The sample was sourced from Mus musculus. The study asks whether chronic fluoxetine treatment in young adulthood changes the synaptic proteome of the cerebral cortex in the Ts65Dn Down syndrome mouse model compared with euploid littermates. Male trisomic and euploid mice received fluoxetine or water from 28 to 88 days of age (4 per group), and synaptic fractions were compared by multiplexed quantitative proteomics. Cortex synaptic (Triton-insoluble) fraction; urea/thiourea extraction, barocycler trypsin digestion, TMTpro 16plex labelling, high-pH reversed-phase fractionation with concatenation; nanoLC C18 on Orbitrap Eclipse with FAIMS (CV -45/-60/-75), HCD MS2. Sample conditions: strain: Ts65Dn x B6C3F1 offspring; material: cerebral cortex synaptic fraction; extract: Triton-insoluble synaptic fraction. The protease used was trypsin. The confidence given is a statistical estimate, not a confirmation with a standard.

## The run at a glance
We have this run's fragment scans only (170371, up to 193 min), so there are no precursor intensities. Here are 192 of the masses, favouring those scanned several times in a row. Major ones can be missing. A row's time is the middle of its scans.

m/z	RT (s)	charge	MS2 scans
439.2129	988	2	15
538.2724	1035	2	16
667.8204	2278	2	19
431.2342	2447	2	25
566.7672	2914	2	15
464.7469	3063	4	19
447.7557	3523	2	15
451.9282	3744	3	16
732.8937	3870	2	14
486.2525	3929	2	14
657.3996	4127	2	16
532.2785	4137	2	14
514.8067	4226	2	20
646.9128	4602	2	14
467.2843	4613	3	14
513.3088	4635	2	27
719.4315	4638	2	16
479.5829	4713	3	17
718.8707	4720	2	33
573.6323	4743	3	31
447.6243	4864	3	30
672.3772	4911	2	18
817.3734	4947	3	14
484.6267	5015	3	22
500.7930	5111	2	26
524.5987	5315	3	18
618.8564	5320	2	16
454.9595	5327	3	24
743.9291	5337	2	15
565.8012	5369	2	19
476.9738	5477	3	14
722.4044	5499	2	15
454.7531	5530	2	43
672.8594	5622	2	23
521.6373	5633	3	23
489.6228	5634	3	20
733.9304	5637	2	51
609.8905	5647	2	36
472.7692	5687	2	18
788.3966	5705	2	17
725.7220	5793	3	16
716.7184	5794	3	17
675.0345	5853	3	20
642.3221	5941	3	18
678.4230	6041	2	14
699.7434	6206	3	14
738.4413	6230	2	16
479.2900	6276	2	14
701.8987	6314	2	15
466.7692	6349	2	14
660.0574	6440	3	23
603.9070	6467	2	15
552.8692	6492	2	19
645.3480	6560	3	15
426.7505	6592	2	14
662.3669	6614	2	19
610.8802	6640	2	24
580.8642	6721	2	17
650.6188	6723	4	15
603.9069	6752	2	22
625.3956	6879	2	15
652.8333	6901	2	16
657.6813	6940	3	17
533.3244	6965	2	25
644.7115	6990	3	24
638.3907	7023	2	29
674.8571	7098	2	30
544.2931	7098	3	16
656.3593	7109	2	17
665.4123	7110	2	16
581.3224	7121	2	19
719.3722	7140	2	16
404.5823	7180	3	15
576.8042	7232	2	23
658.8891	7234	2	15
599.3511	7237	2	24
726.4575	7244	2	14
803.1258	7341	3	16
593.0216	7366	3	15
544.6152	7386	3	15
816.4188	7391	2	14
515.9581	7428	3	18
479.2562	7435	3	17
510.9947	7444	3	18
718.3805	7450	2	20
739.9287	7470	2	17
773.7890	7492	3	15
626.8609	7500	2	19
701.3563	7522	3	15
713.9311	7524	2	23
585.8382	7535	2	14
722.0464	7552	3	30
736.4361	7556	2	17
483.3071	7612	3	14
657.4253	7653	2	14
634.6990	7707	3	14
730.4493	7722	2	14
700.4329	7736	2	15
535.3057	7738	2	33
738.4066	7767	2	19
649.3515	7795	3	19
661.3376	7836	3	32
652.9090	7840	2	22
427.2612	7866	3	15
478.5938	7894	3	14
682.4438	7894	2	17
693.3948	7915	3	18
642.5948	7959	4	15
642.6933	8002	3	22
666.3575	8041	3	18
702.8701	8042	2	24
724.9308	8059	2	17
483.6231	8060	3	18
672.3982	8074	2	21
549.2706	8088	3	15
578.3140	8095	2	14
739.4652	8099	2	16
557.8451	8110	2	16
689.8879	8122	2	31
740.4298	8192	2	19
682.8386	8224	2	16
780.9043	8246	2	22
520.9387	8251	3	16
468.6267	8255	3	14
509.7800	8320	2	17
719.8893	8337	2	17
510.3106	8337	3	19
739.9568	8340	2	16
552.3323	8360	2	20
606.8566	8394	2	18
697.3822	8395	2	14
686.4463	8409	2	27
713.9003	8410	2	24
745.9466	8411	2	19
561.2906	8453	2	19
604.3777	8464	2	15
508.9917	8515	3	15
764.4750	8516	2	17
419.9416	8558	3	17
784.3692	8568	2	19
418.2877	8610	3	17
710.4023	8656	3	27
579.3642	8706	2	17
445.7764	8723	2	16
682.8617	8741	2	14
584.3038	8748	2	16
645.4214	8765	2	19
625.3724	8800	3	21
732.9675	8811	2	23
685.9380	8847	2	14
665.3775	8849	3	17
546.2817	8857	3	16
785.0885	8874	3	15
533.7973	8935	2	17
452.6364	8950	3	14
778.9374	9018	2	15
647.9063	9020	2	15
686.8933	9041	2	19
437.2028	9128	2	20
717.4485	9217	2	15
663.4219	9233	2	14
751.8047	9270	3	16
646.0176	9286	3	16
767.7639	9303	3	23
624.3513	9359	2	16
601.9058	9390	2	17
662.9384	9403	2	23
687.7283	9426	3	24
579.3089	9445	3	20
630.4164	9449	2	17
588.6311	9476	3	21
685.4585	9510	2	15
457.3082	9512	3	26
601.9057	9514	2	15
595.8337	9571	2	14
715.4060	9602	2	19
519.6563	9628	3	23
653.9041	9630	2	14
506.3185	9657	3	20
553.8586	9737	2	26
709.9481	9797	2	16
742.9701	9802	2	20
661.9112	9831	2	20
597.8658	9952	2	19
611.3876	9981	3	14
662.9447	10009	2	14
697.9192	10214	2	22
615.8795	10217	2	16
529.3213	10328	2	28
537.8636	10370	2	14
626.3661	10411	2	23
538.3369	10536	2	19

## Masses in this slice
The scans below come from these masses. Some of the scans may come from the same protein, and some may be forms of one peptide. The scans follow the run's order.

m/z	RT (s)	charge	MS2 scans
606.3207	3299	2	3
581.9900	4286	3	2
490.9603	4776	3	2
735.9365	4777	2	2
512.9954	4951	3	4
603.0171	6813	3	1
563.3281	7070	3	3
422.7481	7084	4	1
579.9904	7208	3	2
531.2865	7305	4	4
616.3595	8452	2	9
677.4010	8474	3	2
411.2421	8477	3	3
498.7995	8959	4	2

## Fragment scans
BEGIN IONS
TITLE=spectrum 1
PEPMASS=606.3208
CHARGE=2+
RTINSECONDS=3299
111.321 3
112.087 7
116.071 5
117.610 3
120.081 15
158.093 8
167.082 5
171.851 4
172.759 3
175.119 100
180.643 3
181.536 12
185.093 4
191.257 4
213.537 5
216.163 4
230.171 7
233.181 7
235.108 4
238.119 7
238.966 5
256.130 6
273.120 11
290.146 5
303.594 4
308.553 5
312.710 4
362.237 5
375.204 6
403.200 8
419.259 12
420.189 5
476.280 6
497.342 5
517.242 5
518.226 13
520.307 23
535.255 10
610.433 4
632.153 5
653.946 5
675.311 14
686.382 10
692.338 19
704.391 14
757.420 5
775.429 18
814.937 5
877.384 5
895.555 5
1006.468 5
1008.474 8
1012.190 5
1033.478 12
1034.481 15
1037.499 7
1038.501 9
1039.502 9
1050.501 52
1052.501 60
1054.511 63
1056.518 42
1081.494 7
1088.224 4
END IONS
Fragment assignments: y1 at 175.119 | y2 at 290.146 | y6 at 692.338 | b1 at 362.237 | b2 at 419.259 | b3 at 520.307 | b5 at 704.391 | b6 at 775.429 | y1-NH3 at 158.093 | y2-NH3 at 273.120 | y3-NH3 at 420.189 | y6-NH3 at 675.311 | b5-H2O at 686.382 | b6-H2O at 757.420 | int GTP-H2O at 238.119 | int GTP at 256.130 | int PSAF at 403.200 | int PSAFD at 518.226 | immonium R-NH3 at 112.087 | immonium F at 120.081
Top hit: [TMTpro]-GGTPSAFDR (confident)

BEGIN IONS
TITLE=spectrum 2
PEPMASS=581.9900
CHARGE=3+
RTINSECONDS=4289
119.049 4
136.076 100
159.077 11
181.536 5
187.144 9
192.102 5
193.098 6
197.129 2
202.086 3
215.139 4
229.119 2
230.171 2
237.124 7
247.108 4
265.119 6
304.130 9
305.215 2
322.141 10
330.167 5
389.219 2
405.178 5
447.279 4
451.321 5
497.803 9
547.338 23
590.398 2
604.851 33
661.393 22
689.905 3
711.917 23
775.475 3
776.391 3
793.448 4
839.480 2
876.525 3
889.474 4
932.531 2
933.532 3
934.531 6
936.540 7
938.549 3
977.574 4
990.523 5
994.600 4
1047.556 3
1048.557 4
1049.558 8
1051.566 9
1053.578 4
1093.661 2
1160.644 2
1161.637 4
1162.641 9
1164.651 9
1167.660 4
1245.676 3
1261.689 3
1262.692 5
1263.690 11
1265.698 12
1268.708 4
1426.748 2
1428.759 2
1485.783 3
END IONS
Fragment assignments: y1 at 451.321 | y5²⁺ at 447.279 | y6 at 994.600 | y6²⁺ at 497.803 | y7 at 1093.661 | y7²⁺ at 547.338 | y8²⁺ at 604.851 | y9²⁺ at 661.393 | y10²⁺ at 711.917 | y11²⁺ at 793.448 | b2 at 159.077 | b3 at 322.141 | y2-NH3 at 590.398 | y4-NH3 at 775.475 | y5-NH3 at 876.525 | y6-NH3 at 977.574 | b3-H2O at 304.130 | b4-H2O at 405.178 | int TL-CO at 187.144 | int TL-H2O at 197.129 | int TL at 215.139 | int LD at 229.119 | int YT-CO at 237.124 | int YT-H2O at 247.108 | int YT at 265.119 | int TLD at 330.167 | immonium Y at 136.076 | cleaved tag at 305.215
Top hit: TGYTLDVTTGQRK[TMTpro] (confident)

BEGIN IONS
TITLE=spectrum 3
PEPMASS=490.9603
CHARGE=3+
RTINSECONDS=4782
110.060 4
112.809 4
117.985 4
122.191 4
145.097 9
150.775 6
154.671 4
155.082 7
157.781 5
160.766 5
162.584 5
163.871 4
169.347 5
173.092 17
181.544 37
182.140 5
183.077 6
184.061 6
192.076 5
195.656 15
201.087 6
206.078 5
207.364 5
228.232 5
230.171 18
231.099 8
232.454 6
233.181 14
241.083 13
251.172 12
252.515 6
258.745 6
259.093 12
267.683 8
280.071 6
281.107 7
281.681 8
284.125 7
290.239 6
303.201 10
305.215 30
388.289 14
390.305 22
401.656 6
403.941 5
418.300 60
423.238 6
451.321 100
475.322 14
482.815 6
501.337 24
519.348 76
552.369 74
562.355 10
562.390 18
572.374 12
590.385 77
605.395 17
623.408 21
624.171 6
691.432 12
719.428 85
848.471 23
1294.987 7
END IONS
Fragment assignments: y1 at 451.321 | y2 at 552.369 | y3 at 623.408 | b1 at 418.300 | b2 at 519.348 | b3 at 590.385 | b4 at 719.428 | b5 at 848.471 | y2-H2O²⁺ at 267.683 | y3-H2O at 605.395 | y3-H2O²⁺ at 303.201 | b2-H2O at 501.337 | b3-H2O at 572.374 | a1 at 390.305 | a3 at 562.390 | a4 at 691.432 | int TA-CO at 145.097 | int TA-H2O at 155.082 | int TA at 173.092 | int AE-H2O at 183.077 | int AE at 201.087 | int EE-CO at 231.099 | int EE-H2O at 241.083 | int EE at 259.093 | cleaved tag at 305.215
Top hit: [TMTpro]-ITAEEATK[TMTpro] (confident)

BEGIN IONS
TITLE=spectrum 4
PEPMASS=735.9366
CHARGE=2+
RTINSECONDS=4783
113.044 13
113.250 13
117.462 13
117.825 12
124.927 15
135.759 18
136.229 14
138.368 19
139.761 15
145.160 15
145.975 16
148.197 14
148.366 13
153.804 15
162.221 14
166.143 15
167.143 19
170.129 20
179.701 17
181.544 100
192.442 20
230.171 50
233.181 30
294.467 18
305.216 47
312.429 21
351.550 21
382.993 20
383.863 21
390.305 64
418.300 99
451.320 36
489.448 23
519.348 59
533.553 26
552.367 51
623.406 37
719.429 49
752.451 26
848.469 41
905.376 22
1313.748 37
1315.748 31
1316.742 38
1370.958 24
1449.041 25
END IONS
Same neutral mass as scan 3, in a different charge state and at about the same time. The peaks in common include scan 3's b1, b2, b4, b5, y1, y2 and y3.
Fragment assignments: y1 at 451.320 | y2 at 552.367 | y3 at 623.406 | y4 at 752.451 | b1 at 418.300 | b2 at 519.348 | b4 at 719.429 | b5 at 848.469 | a1 at 390.305 | cleaved tag at 305.216
Top hit: [TMTpro]-ITAEEATK[TMTpro] (confident)

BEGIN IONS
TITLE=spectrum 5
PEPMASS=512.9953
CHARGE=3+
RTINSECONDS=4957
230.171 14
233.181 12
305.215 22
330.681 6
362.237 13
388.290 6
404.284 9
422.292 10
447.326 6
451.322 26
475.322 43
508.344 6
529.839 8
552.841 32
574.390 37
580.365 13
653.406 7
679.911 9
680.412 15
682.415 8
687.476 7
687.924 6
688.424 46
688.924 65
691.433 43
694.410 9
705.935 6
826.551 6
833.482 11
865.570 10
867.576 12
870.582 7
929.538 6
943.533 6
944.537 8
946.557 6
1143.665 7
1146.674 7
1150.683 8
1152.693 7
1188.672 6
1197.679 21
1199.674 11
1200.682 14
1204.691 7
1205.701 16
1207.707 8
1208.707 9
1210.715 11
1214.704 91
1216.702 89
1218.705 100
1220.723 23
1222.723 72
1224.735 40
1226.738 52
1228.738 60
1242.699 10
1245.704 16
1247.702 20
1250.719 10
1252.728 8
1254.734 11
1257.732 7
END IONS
Fragment assignments: y1 at 451.322 | y2 at 580.365 | y3 at 694.410 | b1 at 362.237 | b2 at 475.322 | b3 at 574.390 | b4 at 687.476 | b5²⁺ at 422.292 | y4-NH3 at 833.482 | b5-NH3 at 826.551 | a2 at 447.326 | cleaved tag at 305.215
Top hit: [TMTpro]-GLVLRNEK[TMTpro] (fairly confident)

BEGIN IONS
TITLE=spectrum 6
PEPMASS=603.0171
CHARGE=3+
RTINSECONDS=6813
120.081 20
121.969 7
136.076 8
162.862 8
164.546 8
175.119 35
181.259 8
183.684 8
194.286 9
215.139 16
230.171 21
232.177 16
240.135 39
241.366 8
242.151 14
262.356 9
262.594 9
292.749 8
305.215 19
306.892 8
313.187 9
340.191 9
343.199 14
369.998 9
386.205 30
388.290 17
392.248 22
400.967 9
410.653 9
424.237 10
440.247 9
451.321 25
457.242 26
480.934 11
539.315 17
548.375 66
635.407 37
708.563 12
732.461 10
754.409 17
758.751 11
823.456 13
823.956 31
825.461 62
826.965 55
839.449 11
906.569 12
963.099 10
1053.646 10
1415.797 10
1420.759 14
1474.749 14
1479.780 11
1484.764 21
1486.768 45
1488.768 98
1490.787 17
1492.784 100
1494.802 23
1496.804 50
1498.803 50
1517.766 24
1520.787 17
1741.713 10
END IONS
Fragment assignments: y1 at 175.119 | y5 at 906.569 | y6 at 1053.646 | y9 at 1415.797 | b1 at 392.248 | b2 at 539.315 | b4 at 754.409 | immonium F at 120.081 | cleaved tag at 305.215
Top hit: [TMTpro]-SFSQFGK[TMTpro]LER (fairly confident)

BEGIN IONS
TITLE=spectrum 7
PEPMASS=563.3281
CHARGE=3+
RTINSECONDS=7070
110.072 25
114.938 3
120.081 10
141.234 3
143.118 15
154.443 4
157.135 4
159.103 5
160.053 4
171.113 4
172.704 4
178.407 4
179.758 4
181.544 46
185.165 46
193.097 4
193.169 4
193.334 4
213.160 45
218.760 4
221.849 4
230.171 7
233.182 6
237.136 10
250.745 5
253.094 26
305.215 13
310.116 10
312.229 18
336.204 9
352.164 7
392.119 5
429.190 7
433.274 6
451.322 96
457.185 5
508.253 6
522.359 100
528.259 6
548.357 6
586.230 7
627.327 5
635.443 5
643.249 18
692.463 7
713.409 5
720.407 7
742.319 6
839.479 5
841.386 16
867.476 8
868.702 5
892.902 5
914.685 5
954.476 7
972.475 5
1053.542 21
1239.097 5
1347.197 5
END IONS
Fragment assignments: y1 at 451.322 | y2 at 522.359 | y3 at 635.443 | y4 at 692.463 | b2 at 213.160 | b3 at 312.229 | b5 at 548.357 | b7 at 720.407 | b8 at 867.476 | b10 at 1053.542 | a2 at 185.165 | a8 at 839.479 | int GL-CO at 143.118 | int GL at 171.113 | int VH at 237.136 | int HD at 253.094 | int HDG at 310.116 | int VVH at 336.204 | int VHD at 352.164 | int HDGF at 457.185 | immonium H at 110.072 | immonium F at 120.081 | cleaved tag at 305.215
Top hit: VLVVHDGFEGLAK[TMTpro] (confident)

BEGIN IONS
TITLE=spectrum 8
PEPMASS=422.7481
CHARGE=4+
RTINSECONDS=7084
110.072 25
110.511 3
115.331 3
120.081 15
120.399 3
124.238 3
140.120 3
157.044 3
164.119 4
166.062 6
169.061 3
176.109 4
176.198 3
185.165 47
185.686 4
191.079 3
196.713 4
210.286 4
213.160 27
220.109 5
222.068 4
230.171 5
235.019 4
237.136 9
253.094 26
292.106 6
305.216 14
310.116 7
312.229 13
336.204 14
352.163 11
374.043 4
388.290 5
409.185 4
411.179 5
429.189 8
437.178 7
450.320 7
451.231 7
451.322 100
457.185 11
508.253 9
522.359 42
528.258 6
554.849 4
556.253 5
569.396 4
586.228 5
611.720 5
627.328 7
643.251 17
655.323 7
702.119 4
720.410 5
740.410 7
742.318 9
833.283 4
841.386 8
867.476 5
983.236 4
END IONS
Same neutral mass as scan 7, in a different charge state and at about the same time. Recurring here: that scan's b2, b3, b7, b8, y1 and y2.
Fragment assignments: y1 at 451.322 | y2 at 522.359 | b2 at 213.160 | b3 at 312.229 | b7 at 720.410 | b8 at 867.476 | a2 at 185.165 | int VH at 237.136 | int HD at 253.094 | int HDG at 310.116 | int VVH at 336.204 | int VHD at 352.163 | int VHDG at 409.185 | int VVHD at 451.231 | int HDGF at 457.185 | immonium H at 110.072 | immonium F at 120.081 | cleaved tag at 305.216
Top hit: VLVVHDGFEGLAK[TMTpro] (confident)

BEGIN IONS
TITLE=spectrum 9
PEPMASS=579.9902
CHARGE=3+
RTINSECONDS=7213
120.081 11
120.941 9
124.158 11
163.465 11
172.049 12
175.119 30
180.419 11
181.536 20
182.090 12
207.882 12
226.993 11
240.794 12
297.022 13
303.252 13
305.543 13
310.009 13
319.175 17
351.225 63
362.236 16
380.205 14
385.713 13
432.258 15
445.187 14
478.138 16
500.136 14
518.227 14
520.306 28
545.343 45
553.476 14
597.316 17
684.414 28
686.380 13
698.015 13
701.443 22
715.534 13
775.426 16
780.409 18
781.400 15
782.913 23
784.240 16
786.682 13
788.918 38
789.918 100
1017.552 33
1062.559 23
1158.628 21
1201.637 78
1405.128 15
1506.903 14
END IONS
Compared with scan 1, the neutral mass is about 526.32 Da heavier. Shared peaks include that scan's b1, b3, b6 and y1.
Fragment assignments: y1 at 175.119 | y3 at 319.175 | y4 at 432.258 | y5 at 545.343 | y6 at 701.443 | y6²⁺ at 351.225 | b1 at 362.236 | b3 at 520.306 | b6 at 775.426 | b9²⁺ at 597.316 | y6-NH3 at 684.414 | y9-NH3 at 1017.552 | y11-NH3 at 1201.637 | b5-H2O at 686.380 | int PSAFD at 518.227 | immonium F at 120.081
Top hit: [TMTpro]-GGTPSAFDRILGSR (confident)

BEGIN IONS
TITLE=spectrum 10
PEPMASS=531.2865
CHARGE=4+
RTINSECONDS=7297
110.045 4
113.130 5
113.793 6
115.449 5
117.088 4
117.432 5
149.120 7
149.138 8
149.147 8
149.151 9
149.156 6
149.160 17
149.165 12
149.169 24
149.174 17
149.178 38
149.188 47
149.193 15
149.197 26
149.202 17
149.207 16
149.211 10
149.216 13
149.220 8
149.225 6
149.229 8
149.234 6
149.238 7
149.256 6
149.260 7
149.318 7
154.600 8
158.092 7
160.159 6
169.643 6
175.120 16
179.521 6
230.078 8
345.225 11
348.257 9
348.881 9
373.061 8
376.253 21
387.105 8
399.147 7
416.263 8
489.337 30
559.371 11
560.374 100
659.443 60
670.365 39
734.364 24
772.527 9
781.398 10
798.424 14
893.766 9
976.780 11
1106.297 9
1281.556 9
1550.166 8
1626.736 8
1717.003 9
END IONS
Fragment assignments: y1 at 175.120 | y3 at 345.225 | y4 at 416.263 | y7 at 734.364 | b1 at 376.253 | b2 at 489.337 | b3 at 560.374 | b4 at 659.443 | b5 at 772.527 | y1-NH3 at 158.092 | y7-CH4SO at 670.365 | y8-CH4SO at 798.424 | a1 at 348.257 | int GGD at 230.078
Top hit: [TMTpro]-AIAVLTSGGDAQGM[Oxidation]NAAVR (confident)

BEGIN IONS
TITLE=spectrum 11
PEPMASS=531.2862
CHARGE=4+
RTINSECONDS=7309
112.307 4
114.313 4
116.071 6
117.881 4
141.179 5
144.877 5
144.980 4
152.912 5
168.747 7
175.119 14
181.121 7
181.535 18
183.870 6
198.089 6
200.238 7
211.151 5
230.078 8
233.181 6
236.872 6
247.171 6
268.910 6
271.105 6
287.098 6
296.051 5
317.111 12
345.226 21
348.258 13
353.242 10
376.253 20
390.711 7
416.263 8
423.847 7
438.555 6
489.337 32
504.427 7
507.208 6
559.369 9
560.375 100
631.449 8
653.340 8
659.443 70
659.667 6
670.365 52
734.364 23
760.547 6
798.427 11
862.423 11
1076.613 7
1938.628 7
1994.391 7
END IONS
The same precursor as scan 10 and at about the same time. Shared peaks include scan 10's b1, b2, b3, b4, y1, y3, y4 and y7.
Fragment assignments: y1 at 175.119 | y3 at 345.226 | y4 at 416.263 | y7 at 734.364 | y8 at 862.423 | b1 at 376.253 | b2 at 489.337 | b3 at 560.375 | b4 at 659.443 | y7-CH4SO at 670.365 | y8-CH4SO at 798.427 | a1 at 348.258 | a4 at 631.449 | int GGD at 230.078 | int SGGD at 317.111
Top hit: [TMTpro]-AIAVLTSGGDAQGM[Oxidation]NAAVR (confident)

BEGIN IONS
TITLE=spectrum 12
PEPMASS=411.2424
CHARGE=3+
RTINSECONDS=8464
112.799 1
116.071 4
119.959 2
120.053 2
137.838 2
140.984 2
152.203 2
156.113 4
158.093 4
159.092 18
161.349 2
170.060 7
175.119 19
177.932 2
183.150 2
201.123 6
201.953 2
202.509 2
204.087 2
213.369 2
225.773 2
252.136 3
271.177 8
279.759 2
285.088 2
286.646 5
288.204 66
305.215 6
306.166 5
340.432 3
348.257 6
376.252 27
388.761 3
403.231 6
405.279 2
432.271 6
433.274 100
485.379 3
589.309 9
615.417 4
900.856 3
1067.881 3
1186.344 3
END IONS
Fragment assignments: y1 at 175.119 | y2 at 288.204 | y3 at 403.231 | y4 at 589.309 | b1 at 376.252 | b2 at 433.274 | y1-NH3 at 158.093 | y2-NH3 at 271.177 | y4-NH3²⁺ at 286.646 | a1 at 348.257 | a2 at 405.279 | immonium W at 159.092 | cleaved tag at 305.215
Top hit: [TMTpro]-AGPIWDLR (confident)

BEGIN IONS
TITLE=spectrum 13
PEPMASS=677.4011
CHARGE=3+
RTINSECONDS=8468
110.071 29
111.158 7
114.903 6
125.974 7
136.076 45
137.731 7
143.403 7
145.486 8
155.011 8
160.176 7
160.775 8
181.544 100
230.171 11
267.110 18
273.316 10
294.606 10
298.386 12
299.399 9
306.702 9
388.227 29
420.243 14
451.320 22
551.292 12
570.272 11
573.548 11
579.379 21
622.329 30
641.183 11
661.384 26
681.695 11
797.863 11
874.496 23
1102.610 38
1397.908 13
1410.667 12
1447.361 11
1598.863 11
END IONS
Fragment assignments: y1 at 451.320 | y2 at 579.379 | b1 at 420.243 | b3 at 661.384 | b5 at 874.496 | b7 at 1102.610 | immonium H at 110.071
Top hit: [TMTpro]-DLQVNVEHLVQK[TMTpro] (fairly confident)

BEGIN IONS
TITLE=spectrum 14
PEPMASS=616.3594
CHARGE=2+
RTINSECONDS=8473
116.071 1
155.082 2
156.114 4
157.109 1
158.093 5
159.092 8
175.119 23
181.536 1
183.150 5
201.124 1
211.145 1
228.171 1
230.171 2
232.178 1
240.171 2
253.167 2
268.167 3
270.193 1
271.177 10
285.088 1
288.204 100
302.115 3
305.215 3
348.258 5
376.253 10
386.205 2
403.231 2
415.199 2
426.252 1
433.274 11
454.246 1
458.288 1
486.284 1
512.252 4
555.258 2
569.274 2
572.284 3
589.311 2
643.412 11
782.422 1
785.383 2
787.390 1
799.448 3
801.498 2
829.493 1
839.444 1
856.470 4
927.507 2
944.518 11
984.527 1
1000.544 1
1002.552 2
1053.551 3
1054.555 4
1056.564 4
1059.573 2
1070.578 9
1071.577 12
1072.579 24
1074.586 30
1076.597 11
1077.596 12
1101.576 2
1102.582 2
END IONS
The same neutral mass as scan 12, in a different charge state and at about the same time. Shared peaks include that scan's b1, b2, y1, y2, y3 and y4.
Fragment assignments: y1 at 175.119 | y2 at 288.204 | y3 at 403.231 | y4 at 589.311 | y6 at 799.448 | y7 at 856.470 | b1 at 376.253 | b2 at 433.274 | b4 at 643.412 | b5 at 829.493 | b6 at 944.518 | y1-H2O at 157.109 | y1-NH3 at 158.093 | y2-H2O at 270.193 | y2-NH3 at 271.177 | y3-NH3 at 386.205 | y4-NH3 at 572.284 | y6-NH3 at 782.422 | y7-NH3 at 839.444 | a1 at 348.258 | a5 at 801.498 | int GP at 155.082 | int PI-CO at 183.150 | int PI at 211.145 | int GPI at 268.167 | int WD at 302.115 | int IWD at 415.199 | int GPIW at 454.246 | int PIWD at 512.252 | immonium W at 159.092 | cleaved tag at 305.215
Top hit: [TMTpro]-AGPIWDLR (confident)

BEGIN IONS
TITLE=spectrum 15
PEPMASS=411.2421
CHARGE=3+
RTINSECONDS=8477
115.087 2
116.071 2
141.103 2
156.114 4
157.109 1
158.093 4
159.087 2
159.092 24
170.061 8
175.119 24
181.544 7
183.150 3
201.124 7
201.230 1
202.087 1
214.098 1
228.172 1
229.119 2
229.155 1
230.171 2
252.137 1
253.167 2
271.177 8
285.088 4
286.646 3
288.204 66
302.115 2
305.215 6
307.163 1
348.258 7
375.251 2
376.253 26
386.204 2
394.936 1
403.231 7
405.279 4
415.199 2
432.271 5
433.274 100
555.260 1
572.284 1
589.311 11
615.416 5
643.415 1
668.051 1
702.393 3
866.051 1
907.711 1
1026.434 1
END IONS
Same neutral mass as scan 14, in a different charge state and at about the same time. The peaks in common include that scan's b1, b2, b4, y1, y2, y3 and y4.
Fragment assignments: y1 at 175.119 | y2 at 288.204 | y3 at 403.231 | y4 at 589.311 | y5 at 702.393 | b1 at 376.253 | b2 at 433.274 | b4 at 643.415 | y1-H2O at 157.109 | y1-NH3 at 158.093 | y2-NH3 at 271.177 | y3-NH3 at 386.204 | y4-NH3 at 572.284 | y4-NH3²⁺ at 286.646 | a1 at 348.258 | a2 at 405.279 | a4 at 615.416 | int DL-CO at 201.124 | int DL at 229.119 | int WD at 302.115 | int IWD at 415.199 | immonium W at 159.092 | cleaved tag at 305.215
Top hit: [TMTpro]-AGPIWDLR (confident)

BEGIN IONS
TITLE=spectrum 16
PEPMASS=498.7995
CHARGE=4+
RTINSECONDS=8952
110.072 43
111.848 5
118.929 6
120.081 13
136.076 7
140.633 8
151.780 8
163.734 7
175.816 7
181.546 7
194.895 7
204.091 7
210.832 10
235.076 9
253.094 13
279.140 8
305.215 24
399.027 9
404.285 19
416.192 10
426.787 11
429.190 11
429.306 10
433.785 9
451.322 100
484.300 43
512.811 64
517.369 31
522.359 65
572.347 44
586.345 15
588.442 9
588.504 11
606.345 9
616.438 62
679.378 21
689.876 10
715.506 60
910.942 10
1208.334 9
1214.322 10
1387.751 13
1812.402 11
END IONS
Compared with scan 8, this peptide measures about 304.21 Da heavier. Shared peaks include that scan's y1 and y2. Shifted by that mass: that scan's b2 to 517.369, b3 to 616.438.
Fragment assignments: y1 at 451.322 | y2 at 522.359 | b1 at 404.285 | b2 at 517.369 | b3 at 616.438 | b4 at 715.506 | b5²⁺ at 426.787 | b6²⁺ at 484.300 | b7²⁺ at 512.811 | b8²⁺ at 586.345 | b10²⁺ at 679.378 | a3 at 588.442 | int HD at 253.094 | immonium H at 110.072 | immonium F at 120.081 | cleaved tag at 305.215
Top hit: [TMTpro]-VLVVHDGFEGLAK[TMTpro] (confident)

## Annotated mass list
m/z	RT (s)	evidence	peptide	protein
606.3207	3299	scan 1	[TMTpro]-GGTPSAFDR	Pfkm (or a close relative)
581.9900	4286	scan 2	TGYTLDVTTGQRK[TMTpro]	Syncrip
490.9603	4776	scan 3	[TMTpro]-ITAEEATK[TMTpro]	Pfkm (or a close relative)
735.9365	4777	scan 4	[TMTpro]-ITAEEATK[TMTpro]	Pfkm (or a close relative)
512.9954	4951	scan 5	[TMTpro]-GLVLRNEK[TMTpro]	Pfkm (or a close relative)
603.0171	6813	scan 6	[TMTpro]-SFSQFGK[TMTpro]LER	Syncrip
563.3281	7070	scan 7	VLVVHDGFEGLAK[TMTpro]	Pfkm
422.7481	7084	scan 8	VLVVHDGFEGLAK[TMTpro]	Pfkm
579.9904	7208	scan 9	[TMTpro]-GGTPSAFDRILGSR	Pfkm
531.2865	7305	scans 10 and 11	[TMTpro]-AIAVLTSGGDAQGM[Oxidation]NAAVR	Pfkm
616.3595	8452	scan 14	[TMTpro]-AGPIWDLR	Syncrip
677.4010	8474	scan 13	[TMTpro]-DLQVNVEHLVQK[TMTpro]	Pfkm
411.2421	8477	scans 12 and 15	[TMTpro]-AGPIWDLR	Syncrip
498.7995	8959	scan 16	[TMTpro]-VLVVHDGFEGLAK[TMTpro]	Pfkm

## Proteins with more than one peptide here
- Scans 1, 3, 4, 5, 7, 8, 9, 10, 11, 13 and 16: 7 peptides of ATP-dependent 6-phosphofructokinase, muscle type (Pfkm, P47857). These scans cover residues 17-35, 145-152, 302-315, 433-445, 604-615 and 623-630 of its 780 residues. 3 of the peptides could also come from a close relative.
- Scans 2, 6, 12, 14 and 15: 3 peptides of Heterogeneous nuclear ribonucleoprotein Q (Syncrip, Q7TMK9). These scans cover residues 131-143, 185-192 and 357-366 of its 623 residues.